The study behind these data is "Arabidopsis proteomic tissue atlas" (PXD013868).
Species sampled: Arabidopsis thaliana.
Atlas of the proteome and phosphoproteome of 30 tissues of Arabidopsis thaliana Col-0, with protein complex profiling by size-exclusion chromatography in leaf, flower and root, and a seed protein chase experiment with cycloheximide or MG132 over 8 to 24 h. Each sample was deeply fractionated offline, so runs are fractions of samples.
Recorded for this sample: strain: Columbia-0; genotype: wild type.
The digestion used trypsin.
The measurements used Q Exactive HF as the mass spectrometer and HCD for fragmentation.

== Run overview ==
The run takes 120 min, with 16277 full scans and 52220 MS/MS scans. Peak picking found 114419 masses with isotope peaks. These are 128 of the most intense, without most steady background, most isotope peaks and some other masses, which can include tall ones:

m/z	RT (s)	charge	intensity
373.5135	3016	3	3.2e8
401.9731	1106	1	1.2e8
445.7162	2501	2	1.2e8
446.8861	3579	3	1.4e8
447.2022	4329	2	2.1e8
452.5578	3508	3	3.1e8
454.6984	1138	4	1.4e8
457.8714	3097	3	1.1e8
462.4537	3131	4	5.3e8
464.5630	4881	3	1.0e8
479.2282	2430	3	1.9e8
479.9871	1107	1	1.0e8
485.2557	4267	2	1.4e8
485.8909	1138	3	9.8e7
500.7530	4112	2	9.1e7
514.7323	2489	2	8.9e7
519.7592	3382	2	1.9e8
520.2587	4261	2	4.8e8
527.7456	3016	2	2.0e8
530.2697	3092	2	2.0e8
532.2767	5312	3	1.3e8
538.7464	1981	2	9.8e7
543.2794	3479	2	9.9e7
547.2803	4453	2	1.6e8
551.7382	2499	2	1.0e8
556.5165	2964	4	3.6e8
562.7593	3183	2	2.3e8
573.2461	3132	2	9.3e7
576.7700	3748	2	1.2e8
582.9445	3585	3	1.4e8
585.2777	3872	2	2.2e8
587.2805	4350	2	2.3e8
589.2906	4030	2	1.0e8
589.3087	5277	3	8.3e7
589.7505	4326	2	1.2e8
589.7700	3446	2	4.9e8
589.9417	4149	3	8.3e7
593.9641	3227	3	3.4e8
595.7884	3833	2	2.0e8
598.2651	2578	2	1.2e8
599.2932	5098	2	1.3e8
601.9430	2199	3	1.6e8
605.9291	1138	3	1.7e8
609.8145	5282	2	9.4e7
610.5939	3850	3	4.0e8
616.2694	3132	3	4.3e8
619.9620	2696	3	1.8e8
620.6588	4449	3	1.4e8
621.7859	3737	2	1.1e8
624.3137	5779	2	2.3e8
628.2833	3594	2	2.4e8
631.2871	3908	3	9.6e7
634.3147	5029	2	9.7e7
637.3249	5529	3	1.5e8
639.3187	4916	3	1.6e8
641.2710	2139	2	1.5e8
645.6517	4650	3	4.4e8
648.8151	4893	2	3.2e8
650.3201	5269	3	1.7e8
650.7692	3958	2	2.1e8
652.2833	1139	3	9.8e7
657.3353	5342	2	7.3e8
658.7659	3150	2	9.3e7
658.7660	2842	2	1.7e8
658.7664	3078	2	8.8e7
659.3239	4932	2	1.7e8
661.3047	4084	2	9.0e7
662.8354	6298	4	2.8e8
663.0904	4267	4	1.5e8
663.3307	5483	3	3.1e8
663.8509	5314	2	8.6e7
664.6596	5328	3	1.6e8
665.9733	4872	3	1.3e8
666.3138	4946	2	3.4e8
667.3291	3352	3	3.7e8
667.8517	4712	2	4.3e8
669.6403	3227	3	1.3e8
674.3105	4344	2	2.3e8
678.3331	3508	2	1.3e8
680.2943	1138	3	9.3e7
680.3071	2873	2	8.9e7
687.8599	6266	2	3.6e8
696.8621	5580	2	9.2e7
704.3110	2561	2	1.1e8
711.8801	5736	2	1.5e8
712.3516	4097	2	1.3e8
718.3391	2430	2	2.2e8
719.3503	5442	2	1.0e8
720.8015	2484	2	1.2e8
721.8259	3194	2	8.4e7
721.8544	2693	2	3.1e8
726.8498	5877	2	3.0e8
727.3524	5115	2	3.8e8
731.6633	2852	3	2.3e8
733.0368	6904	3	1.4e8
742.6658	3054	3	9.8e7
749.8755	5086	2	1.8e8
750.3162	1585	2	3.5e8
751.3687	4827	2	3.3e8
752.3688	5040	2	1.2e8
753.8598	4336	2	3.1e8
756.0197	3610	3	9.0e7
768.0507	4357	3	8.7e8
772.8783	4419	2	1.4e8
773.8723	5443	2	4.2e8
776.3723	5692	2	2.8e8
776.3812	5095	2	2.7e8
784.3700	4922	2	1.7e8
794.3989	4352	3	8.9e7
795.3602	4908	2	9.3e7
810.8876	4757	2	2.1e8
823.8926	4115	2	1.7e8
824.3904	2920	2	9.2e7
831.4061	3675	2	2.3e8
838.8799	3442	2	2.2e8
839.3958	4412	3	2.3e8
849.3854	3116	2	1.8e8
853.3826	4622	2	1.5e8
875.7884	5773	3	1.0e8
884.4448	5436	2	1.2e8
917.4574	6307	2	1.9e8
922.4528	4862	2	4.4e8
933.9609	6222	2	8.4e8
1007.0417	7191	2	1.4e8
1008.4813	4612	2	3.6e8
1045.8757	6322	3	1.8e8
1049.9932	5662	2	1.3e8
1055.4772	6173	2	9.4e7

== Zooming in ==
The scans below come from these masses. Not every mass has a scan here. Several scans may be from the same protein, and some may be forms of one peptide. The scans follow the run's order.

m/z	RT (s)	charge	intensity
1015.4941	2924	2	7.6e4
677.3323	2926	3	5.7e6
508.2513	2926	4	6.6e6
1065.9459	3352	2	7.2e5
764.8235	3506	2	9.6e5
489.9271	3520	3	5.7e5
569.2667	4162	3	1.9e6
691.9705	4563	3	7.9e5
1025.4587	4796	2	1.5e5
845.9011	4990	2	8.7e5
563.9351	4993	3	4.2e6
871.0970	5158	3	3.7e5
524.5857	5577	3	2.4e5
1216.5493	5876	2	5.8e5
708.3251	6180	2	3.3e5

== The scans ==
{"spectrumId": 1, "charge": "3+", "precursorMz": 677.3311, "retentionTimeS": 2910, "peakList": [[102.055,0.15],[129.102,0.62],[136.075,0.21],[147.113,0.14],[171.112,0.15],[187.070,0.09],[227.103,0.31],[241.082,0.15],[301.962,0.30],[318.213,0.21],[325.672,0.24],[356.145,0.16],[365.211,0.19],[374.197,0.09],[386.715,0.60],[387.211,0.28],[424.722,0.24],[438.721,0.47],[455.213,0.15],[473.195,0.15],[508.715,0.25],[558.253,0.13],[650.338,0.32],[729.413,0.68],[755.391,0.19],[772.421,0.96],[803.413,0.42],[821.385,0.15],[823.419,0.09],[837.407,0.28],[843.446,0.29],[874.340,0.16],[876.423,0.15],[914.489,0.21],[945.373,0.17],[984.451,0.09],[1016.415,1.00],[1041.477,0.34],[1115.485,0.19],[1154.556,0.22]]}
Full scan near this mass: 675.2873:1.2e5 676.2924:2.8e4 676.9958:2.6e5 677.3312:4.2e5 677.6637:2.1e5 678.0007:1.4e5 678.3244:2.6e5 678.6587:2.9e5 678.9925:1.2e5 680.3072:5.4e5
Candidate peptides:
* RIHENPELGYEEVETSK | 0.90
From: IAA-amino acid hydrolase ILR1-like 4 (ILL4, O04373) (or a close relative)
Peak identities: 147.113 -> y1, 821.385 -> y7, 984.451 -> y8, 1041.477 -> y9, 1154.556 -> y10, 650.338 -> b5, 325.672 -> b5++, 374.197 -> b6++, 876.423 -> b7, 438.721 -> b7++, 129.102 -> y1-H2O, 102.055 -> imm. E, 136.075 -> imm. Y

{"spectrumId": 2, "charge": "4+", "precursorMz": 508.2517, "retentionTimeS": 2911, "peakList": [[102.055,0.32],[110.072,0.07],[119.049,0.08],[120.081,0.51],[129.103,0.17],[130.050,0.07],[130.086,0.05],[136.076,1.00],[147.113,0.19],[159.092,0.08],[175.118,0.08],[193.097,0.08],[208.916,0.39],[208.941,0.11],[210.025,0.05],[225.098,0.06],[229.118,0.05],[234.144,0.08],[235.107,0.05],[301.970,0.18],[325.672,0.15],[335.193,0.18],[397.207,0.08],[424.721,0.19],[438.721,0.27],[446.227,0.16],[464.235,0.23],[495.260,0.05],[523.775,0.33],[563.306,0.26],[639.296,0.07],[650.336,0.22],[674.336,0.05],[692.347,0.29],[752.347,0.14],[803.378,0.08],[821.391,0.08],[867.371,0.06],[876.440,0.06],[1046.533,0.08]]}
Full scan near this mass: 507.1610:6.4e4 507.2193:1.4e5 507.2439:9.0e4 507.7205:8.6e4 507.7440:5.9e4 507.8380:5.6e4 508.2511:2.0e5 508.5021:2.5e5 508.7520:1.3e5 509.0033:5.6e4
Same neutral mass as scan 1, in a different charge state and at about the same time. The peaks in common include scan 1's b5, b5++, b7, b7++, y1 and y7.
Candidate peptides:
* RIHENPELGYEEVETSK | 0.99
From: IAA-amino acid hydrolase ILR1-like 4 (ILL4, O04373) (or a close relative)
Peak identities: 147.113 -> y1, 234.144 -> y2, 335.193 -> y3, 464.235 -> y4, 563.306 -> y5, 692.347 -> y6, 821.391 -> y7, 650.336 -> b5, 325.672 -> b5++, 876.440 -> b7, 438.721 -> b7++, 495.260 -> b8++, 1046.533 -> b9, 523.775 -> b9++, 129.103 -> y1-H2O, 130.086 -> y1-NH3, 159.092 -> y3-H2O++, 446.227 -> y4-H2O, 674.336 -> y6-H2O, 803.378 -> y7-H2O, 229.118 -> EV internal, 397.207 -> PELG internal, 102.055 -> imm. E, 110.072 -> imm. H, 136.076 -> imm. Y

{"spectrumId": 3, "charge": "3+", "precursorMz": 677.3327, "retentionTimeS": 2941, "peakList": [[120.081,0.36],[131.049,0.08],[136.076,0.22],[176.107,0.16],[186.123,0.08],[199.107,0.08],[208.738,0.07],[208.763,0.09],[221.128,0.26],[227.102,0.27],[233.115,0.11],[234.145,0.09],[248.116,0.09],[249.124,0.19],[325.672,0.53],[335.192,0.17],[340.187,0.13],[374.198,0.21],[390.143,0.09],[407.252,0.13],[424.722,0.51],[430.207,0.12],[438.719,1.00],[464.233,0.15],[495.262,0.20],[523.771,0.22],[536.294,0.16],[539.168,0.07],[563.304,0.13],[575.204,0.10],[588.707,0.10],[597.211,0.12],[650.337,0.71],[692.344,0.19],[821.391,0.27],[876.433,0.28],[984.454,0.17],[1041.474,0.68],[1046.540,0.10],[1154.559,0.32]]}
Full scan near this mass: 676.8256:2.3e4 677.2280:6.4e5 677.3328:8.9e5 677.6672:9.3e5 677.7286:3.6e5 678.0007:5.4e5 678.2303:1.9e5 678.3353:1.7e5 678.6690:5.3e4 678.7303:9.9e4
The same neutral mass as scan 2, in a different charge state and at about the same time. Shared peaks include that scan's b9, b9++, y2, y3, y4, y5, y6 and y7.
Candidate peptides:
* RIHENPELGYEEVETSK | 0.99
From: IAA-amino acid hydrolase ILR1-like 4 (ILL4, O04373) (or a close relative)
Peak identities: 234.145 -> y2, 335.192 -> y3, 464.233 -> y4, 563.304 -> y5, 692.344 -> y6, 821.391 -> y7, 984.454 -> y8, 1041.474 -> y9, 1154.559 -> y10, 407.252 -> b3, 536.294 -> b4, 650.337 -> b5, 325.672 -> b5++, 374.198 -> b6++, 876.433 -> b7, 438.719 -> b7++, 495.262 -> b8++, 1046.540 -> b9, 523.771 -> b9++, 430.207 -> b7-NH3++, 199.107 -> PE-CO internal, 227.102 -> PE internal, 340.187 -> PEL internal, 136.076 -> imm. Y

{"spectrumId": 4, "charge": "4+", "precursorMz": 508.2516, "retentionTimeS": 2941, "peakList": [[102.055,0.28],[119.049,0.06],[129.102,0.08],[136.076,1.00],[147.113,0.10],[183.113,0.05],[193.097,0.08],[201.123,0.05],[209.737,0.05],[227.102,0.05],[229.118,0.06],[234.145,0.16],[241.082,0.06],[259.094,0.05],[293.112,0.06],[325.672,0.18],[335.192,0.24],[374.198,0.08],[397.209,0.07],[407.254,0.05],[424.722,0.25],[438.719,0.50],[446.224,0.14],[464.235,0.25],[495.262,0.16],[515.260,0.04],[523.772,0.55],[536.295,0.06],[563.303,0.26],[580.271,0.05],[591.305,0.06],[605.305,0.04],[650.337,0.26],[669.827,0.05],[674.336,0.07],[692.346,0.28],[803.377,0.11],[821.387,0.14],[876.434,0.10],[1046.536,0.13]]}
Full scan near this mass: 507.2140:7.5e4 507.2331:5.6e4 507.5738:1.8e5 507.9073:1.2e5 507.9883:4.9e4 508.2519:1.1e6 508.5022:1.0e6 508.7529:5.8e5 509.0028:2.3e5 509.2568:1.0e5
The same precursor as scan 2. Shared peaks include scan 2's b9++, y1, y2, y3, y4, y5, y6 and y7.
Candidate peptides:
* RIHENPELGYEEVETSK | 0.99
From: IAA-amino acid hydrolase ILR1-like 4 (ILL4, O04373) (or a close relative)
Peak identities: 147.113 -> y1, 234.145 -> y2, 335.192 -> y3, 464.235 -> y4, 563.303 -> y5, 692.346 -> y6, 821.387 -> y7, 407.254 -> b3, 536.295 -> b4, 650.337 -> b5, 325.672 -> b5++, 374.198 -> b6++, 876.434 -> b7, 438.719 -> b7++, 495.262 -> b8++, 1046.536 -> b9, 523.772 -> b9++, 605.305 -> b10++, 669.827 -> b11++, 129.102 -> y1-H2O, 446.224 -> y4-H2O, 674.336 -> y6-H2O, 803.377 -> y7-H2O, 515.260 -> b9-NH3++, 201.123 -> EV-CO internal, 227.102 -> PE internal, 229.118 -> EV internal, 241.082 -> EE-H2O internal, 259.094 -> EE internal, 293.112 -> YE internal, 397.209 -> PELG internal, 102.055 -> imm. E, 136.076 -> imm. Y

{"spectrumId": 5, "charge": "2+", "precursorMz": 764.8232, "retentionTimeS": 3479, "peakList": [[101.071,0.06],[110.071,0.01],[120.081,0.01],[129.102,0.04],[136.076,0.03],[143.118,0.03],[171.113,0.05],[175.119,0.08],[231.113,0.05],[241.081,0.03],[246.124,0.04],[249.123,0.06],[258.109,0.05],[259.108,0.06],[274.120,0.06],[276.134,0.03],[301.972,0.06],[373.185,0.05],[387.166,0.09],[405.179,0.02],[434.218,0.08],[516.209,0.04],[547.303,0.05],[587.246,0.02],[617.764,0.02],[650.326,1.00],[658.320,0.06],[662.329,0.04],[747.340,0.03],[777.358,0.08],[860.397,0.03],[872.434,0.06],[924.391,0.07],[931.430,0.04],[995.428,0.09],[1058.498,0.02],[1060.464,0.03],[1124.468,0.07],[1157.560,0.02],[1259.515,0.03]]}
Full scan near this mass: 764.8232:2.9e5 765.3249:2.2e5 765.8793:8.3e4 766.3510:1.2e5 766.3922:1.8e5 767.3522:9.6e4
Candidate peptides:
* EFQEAM[Oxidation]DDIC[Carbamidomethyl]VR | 0.99
From: External alternative NAD(P)H-ubiquinone oxidoreductase B2, mitochondrial (NDB2, Q94BV7)
Peak identities: 175.119 -> y1, 434.218 -> y3, 547.303 -> y4, 662.329 -> y5, 777.358 -> y6, 924.391 -> y7, 995.428 -> y8, 1124.468 -> y9, 405.179 -> b3, 860.397 -> y7-CH4SO, 931.430 -> y8-CH4SO, 617.764 -> y10-H2O++, 259.108 -> b2-H2O, 387.166 -> b3-H2O, 516.209 -> b4-H2O, 587.246 -> b5-H2O, 249.123 -> a2, 101.071 -> imm. Q, 120.081 -> imm. F

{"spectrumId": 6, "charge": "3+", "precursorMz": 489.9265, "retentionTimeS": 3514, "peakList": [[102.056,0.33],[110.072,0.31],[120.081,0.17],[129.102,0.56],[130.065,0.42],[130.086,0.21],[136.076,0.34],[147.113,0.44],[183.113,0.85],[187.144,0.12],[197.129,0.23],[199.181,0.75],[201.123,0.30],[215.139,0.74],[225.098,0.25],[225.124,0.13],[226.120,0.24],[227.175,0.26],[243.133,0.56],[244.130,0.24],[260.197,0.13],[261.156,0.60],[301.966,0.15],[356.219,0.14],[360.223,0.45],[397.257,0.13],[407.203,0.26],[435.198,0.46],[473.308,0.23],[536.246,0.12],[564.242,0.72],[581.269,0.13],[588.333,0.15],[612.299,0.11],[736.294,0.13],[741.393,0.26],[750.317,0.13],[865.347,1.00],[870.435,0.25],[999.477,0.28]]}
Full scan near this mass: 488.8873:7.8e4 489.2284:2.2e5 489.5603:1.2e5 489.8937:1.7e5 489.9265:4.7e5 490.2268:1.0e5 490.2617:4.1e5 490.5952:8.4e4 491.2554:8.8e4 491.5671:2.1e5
Candidate peptides:
* ILELEESQEHLK | 0.99
From: non-specific serine/threonine protein kinase (At3g06620, Q9C902)
Peak identities: 147.113 -> y1, 260.197 -> y2, 397.257 -> y3, 741.393 -> y6, 870.435 -> y7, 999.477 -> y8, 227.175 -> b2, 356.219 -> b3, 129.102 -> y1-H2O, 130.086 -> y1-NH3, 612.299 -> y10-H2O++, 199.181 -> a2, 102.056 -> imm. E, 110.072 -> imm. H

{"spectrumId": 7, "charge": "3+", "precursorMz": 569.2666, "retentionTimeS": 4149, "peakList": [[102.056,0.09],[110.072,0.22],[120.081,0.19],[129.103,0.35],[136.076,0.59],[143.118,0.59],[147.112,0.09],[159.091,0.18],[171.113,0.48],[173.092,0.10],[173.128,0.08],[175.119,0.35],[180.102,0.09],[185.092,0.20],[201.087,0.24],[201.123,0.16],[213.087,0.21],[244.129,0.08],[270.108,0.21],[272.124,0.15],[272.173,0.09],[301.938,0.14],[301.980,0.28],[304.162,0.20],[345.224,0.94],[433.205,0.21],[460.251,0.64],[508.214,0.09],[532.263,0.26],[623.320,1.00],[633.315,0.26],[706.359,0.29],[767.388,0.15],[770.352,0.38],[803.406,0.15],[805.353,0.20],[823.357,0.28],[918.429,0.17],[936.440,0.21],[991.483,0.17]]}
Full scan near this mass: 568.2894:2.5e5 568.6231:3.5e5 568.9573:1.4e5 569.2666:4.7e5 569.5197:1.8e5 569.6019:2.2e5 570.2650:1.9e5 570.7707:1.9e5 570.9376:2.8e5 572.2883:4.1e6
Candidate peptides:
* DPTGHDISLM[Oxidation]YDLGR | 0.99
From: Calcium-dependent protein kinase 8 (CPK8, Q42438)
Peak identities: 175.119 -> y1, 345.224 -> y3, 460.251 -> y4, 623.320 -> y5, 770.352 -> y6, 213.087 -> b2, 508.214 -> b5, 823.357 -> b8, 936.440 -> b9, 805.353 -> b8-H2O, 918.429 -> b9-H2O, 185.092 -> a2, 143.118 -> LG-CO internal, 171.113 -> LG internal, 173.128 -> IS-CO internal, 201.123 -> IS internal, 110.072 -> imm. H, 136.076 -> imm. Y

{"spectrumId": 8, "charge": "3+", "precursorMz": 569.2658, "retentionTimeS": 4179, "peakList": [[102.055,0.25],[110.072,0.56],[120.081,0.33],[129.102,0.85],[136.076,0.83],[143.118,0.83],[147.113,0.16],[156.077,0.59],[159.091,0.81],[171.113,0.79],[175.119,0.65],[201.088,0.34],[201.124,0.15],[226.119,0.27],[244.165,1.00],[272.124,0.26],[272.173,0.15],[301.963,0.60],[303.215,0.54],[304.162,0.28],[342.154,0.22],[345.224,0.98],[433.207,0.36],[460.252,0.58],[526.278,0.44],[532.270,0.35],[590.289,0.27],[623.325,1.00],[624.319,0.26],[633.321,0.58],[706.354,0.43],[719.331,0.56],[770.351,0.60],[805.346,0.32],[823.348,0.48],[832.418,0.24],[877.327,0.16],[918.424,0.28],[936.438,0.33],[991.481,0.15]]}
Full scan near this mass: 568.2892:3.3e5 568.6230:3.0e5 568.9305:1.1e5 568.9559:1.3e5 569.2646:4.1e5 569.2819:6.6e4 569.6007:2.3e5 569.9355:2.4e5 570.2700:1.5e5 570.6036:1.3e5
The same precursor as scan 7. The peaks in common include scan 7's b8, b9, y1, y3, y4, y5 and y6.
Candidate peptides:
* DPTGHDISLM[Oxidation]YDLGR | 0.90
From: Calcium-dependent protein kinase 8 (CPK8, Q42438)
Peak identities: 175.119 -> y1, 345.224 -> y3, 460.252 -> y4, 623.325 -> y5, 770.351 -> y6, 823.348 -> b8, 936.438 -> b9, 706.354 -> y6-CH4SO, 433.207 -> y7-H2O++, 805.346 -> b8-H2O, 918.424 -> b9-H2O, 110.072 -> imm. H, 136.076 -> imm. Y

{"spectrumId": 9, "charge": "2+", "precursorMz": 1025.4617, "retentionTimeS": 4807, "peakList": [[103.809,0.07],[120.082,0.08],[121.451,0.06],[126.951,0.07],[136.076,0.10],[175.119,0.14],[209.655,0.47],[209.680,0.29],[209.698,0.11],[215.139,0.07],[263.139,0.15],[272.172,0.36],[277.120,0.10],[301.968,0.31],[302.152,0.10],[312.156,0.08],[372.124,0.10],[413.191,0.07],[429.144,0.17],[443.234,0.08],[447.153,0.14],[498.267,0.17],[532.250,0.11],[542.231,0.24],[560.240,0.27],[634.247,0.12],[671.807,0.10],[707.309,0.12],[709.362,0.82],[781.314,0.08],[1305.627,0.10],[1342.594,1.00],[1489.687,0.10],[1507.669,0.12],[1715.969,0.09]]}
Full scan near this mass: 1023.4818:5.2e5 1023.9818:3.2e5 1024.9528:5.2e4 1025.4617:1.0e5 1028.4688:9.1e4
Candidate peptides: none found

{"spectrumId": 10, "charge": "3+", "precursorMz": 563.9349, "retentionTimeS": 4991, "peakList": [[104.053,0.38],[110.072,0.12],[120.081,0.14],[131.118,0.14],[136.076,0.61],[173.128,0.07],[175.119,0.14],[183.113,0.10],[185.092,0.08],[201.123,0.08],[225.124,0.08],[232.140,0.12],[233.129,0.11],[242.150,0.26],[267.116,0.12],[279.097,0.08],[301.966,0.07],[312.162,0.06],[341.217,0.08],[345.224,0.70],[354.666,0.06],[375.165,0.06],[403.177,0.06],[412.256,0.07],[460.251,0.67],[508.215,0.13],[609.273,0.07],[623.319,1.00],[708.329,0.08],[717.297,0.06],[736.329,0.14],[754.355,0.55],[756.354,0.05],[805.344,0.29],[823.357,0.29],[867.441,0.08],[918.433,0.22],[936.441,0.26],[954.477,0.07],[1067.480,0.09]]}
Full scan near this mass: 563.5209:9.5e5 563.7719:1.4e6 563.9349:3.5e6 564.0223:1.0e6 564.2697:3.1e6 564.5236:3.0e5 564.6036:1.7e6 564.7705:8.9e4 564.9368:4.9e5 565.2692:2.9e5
Against scan 8, the neutral mass is about 15.99 Da lighter. Shared peaks include that scan's b8, b9, y1, y3, y4 and y5. Shifted by that mass: that scan's y6 to 754.355.
Candidate peptides:
* DPTGHDISLMYDLGR | 0.99
From: Calcium-dependent protein kinase 8 (CPK8, Q42438)
Peak identities: 175.119 -> y1, 232.140 -> y2, 345.224 -> y3, 460.251 -> y4, 623.319 -> y5, 312.162 -> y5++, 754.355 -> y6, 867.441 -> y7, 954.477 -> y8, 508.215 -> b5, 736.329 -> b7, 823.357 -> b8, 936.441 -> b9, 1067.480 -> b10, 805.344 -> b8-H2O, 403.177 -> b8-H2O++, 918.433 -> b9-H2O, 185.092 -> a2, 708.329 -> a7, 173.128 -> IS-CO internal, 183.113 -> IS-H2O internal, 201.123 -> IS internal, 279.097 -> YD internal, 104.053 -> imm. M, 110.072 -> imm. H, 136.076 -> imm. Y

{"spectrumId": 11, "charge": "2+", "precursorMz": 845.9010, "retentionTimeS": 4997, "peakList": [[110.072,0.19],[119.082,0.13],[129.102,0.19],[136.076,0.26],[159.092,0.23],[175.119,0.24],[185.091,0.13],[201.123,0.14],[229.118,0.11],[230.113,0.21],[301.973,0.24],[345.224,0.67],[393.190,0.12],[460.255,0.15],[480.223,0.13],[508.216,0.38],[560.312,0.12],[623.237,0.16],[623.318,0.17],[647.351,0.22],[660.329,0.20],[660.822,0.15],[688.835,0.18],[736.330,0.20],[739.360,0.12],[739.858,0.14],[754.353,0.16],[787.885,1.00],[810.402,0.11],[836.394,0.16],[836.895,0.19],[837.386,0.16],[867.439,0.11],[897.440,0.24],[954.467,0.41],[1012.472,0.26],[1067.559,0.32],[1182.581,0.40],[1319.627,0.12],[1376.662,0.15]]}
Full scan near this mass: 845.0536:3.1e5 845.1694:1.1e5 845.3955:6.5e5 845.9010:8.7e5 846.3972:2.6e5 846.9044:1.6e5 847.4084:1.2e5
Candidate peptides:
* DPTGHDISLMYDLGR as its M+1 isotope | 0.99
From: Calcium-dependent protein kinase 8 (CPK8, Q42438)
Peak identities: 175.119 -> y1, 345.224 -> y3, 460.255 -> y4, 623.318 -> y5, 754.353 -> y6, 867.439 -> y7, 954.467 -> y8, 1067.559 -> y9, 1182.581 -> y10, 1319.627 -> y11, 660.329 -> y11++, 1376.662 -> y12, 688.835 -> y12++, 739.360 -> y13++, 787.885 -> y14++, 508.216 -> b5, 623.237 -> b6, 736.330 -> b7, 185.091 -> a2, 480.223 -> a5, 836.394 -> parent-H2O++, 836.895 -> parent-NH3++, 201.123 -> IS internal, 229.118 -> DI internal, 393.190 -> PTGH internal, 110.072 -> imm. H, 136.076 -> imm. Y, 739.858 -> y13++ M+1

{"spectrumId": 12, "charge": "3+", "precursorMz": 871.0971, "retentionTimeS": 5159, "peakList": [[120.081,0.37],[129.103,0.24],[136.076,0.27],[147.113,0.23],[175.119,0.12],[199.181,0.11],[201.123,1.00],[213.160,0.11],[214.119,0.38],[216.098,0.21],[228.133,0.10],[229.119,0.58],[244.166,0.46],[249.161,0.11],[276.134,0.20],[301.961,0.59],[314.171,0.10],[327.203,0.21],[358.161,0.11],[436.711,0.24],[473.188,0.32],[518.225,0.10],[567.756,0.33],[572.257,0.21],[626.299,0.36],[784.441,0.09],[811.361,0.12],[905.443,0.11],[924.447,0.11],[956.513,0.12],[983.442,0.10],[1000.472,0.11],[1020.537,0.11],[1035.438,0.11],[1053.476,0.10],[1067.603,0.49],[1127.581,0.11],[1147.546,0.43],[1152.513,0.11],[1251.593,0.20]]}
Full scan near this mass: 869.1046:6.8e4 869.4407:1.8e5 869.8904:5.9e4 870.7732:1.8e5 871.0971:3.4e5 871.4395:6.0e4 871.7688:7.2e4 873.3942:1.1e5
Candidate peptides:
* EHEEELQGTVVLVFQPAEEGGGGAK as its M+1 isotope | 0.90
From: IAA-amino acid hydrolase ILR1-like 4 (ILL4, O04373)
Peak identities: 147.113 -> y1, 436.711 -> y10++, 1000.472 -> y11, 1147.546 -> y12, 1152.513 -> b10, 1251.593 -> b11, 626.299 -> b11++, 129.103 -> y1-H2O, 201.123 -> y2-NH3, 983.442 -> y11-NH3, 1035.438 -> b9-H2O, 518.225 -> b9-H2O++, 567.756 -> b10-H2O++, 120.081 -> imm. F

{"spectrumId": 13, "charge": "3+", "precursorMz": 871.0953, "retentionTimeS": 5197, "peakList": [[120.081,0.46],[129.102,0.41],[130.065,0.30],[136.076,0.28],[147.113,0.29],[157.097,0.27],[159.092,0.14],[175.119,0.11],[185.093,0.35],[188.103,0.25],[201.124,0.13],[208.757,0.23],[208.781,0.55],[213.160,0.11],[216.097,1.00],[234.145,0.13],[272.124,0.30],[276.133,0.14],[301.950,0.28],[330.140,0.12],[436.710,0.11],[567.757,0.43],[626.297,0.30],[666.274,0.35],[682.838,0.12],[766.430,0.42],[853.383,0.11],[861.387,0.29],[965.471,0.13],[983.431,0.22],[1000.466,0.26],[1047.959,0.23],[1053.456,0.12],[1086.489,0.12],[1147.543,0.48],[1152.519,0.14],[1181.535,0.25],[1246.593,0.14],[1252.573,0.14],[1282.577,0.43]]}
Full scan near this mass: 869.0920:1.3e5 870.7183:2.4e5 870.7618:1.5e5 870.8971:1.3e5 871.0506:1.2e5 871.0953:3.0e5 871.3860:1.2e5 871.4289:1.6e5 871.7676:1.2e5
Candidate peptides:
* EHEEELQGTVVLVFQPAEEGGGGAK as its M+1 isotope | 0.90
From: IAA-amino acid hydrolase ILR1-like 4 (ILL4, O04373)
Peak identities: 147.113 -> y1, 436.710 -> y10++, 1000.466 -> y11, 1147.543 -> y12, 1246.593 -> y13, 1053.456 -> b9, 1152.519 -> b10, 626.297 -> b11++, 682.838 -> b12++, 129.102 -> y1-H2O, 201.124 -> y2-NH3, 983.431 -> y11-NH3, 567.757 -> b10-H2O++, 120.081 -> imm. F

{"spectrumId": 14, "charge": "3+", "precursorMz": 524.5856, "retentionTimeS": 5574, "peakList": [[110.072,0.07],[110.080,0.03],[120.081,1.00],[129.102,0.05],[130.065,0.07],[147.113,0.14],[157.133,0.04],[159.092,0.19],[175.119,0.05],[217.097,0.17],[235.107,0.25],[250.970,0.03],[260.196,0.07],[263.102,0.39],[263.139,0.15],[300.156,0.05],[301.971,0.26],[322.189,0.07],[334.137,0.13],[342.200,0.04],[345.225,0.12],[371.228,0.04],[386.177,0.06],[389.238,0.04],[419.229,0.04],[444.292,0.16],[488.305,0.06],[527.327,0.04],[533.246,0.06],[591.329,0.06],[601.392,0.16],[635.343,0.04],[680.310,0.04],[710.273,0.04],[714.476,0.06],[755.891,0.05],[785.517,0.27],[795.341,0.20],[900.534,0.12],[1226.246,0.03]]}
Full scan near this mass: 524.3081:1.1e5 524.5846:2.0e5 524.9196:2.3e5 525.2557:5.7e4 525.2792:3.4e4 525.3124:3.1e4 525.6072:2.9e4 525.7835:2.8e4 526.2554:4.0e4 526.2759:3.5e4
Candidate peptides:
* RNDFFDWM[Oxidation]VGIR | 0.99
From: IAA-amino acid hydrolase ILR1-like 4 (ILL4, O04373)
Peak identities: 175.119 -> y1, 345.225 -> y3, 444.292 -> y4, 591.329 -> y5, 386.177 -> b3, 533.246 -> b4, 680.310 -> b5, 795.341 -> b6, 527.327 -> y5-CH4SO, 120.081 -> imm. F, 159.092 -> imm. W

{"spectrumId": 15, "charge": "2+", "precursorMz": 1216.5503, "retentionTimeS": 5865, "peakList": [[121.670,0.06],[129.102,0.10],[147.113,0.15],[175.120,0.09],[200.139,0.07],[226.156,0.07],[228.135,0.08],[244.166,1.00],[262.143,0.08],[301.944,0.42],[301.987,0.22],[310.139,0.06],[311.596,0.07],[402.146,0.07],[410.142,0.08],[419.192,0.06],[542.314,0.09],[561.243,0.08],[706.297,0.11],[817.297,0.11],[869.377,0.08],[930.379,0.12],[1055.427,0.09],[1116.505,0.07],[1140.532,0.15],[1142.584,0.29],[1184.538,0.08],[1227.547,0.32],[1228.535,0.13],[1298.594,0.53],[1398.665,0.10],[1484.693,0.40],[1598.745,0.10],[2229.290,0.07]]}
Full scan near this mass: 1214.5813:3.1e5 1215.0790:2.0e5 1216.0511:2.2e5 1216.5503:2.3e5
Candidate peptides: none found

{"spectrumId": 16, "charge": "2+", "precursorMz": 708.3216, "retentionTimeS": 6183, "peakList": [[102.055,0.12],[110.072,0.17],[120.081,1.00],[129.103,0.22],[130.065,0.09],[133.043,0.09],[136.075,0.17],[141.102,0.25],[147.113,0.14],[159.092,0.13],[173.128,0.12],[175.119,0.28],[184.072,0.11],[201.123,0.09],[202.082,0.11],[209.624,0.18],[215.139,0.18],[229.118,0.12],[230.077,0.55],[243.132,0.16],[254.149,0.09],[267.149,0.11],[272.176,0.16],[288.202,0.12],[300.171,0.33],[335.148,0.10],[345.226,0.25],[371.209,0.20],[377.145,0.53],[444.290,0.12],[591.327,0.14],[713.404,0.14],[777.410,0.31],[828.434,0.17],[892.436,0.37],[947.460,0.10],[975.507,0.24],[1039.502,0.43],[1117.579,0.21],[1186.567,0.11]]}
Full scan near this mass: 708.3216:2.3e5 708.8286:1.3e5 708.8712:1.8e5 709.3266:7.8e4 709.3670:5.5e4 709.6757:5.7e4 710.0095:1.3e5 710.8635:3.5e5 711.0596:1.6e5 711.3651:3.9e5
Compared with scan 14, the neutral mass is about 156.11 Da lighter. Shared peaks include that scan's y1, y3, y4 and y5. Moved by the same mass: scan 14's b3 to 230.077 (b2 here), b4 to 377.145 (b3 here).
Candidate peptides:
* NDFFDWM[Oxidation]VGIR | 0.99
From: IAA-amino acid hydrolase ILR1-like 4 (ILL4, O04373)
Peak identities: 175.119 -> y1, 288.202 -> y2, 345.226 -> y3, 444.290 -> y4, 591.327 -> y5, 777.410 -> y6, 892.436 -> y7, 1039.502 -> y8, 1186.567 -> y9, 230.077 -> b2, 377.145 -> b3, 713.404 -> y6-CH4SO, 828.434 -> y7-CH4SO, 975.507 -> y8-CH4SO, 202.082 -> a2, 120.081 -> imm. F, 159.092 -> imm. W

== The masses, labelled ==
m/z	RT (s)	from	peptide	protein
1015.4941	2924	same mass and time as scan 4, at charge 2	RIHENPELGYEEVETSK	ILL4 (or a close relative)
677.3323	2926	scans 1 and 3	RIHENPELGYEEVETSK	ILL4 (or a close relative)
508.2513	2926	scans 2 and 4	RIHENPELGYEEVETSK	ILL4 (or a close relative)
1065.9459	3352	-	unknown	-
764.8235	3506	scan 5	EFQEAM[Oxidation]DDIC[Carbamidomethyl]VR	NDB2
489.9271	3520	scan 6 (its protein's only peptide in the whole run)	ILELEESQEHLK	non-specific serine/threonine protein kinase (Q9C902) (rests on one peptide)
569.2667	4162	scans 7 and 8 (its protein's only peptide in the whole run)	DPTGHDISLM[Oxidation]YDLGR	CPK8 (rests on one peptide)
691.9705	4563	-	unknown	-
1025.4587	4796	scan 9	unknown	-
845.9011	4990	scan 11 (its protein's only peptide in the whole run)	DPTGHDISLMYDLGR as its M+1 isotope	CPK8 (rests on one peptide)
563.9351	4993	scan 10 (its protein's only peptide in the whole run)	DPTGHDISLMYDLGR	CPK8 (rests on one peptide)
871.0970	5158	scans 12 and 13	EHEEELQGTVVLVFQPAEEGGGGAK as its M+1 isotope	ILL4
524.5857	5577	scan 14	RNDFFDWM[Oxidation]VGIR	ILL4
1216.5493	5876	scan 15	unknown	-
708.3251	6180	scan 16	NDFFDWM[Oxidation]VGIR	ILL4

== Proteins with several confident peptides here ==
- Scans 1, 2, 3, 4, 12, 13, 14 and 16: 4 peptides of IAA-amino acid hydrolase ILR1-like 4 (ILL4, O04373). These scans cover residues 41-52, 54-70 and 152-176 of its 440 residues. 1 of the peptides could also come from a close relative.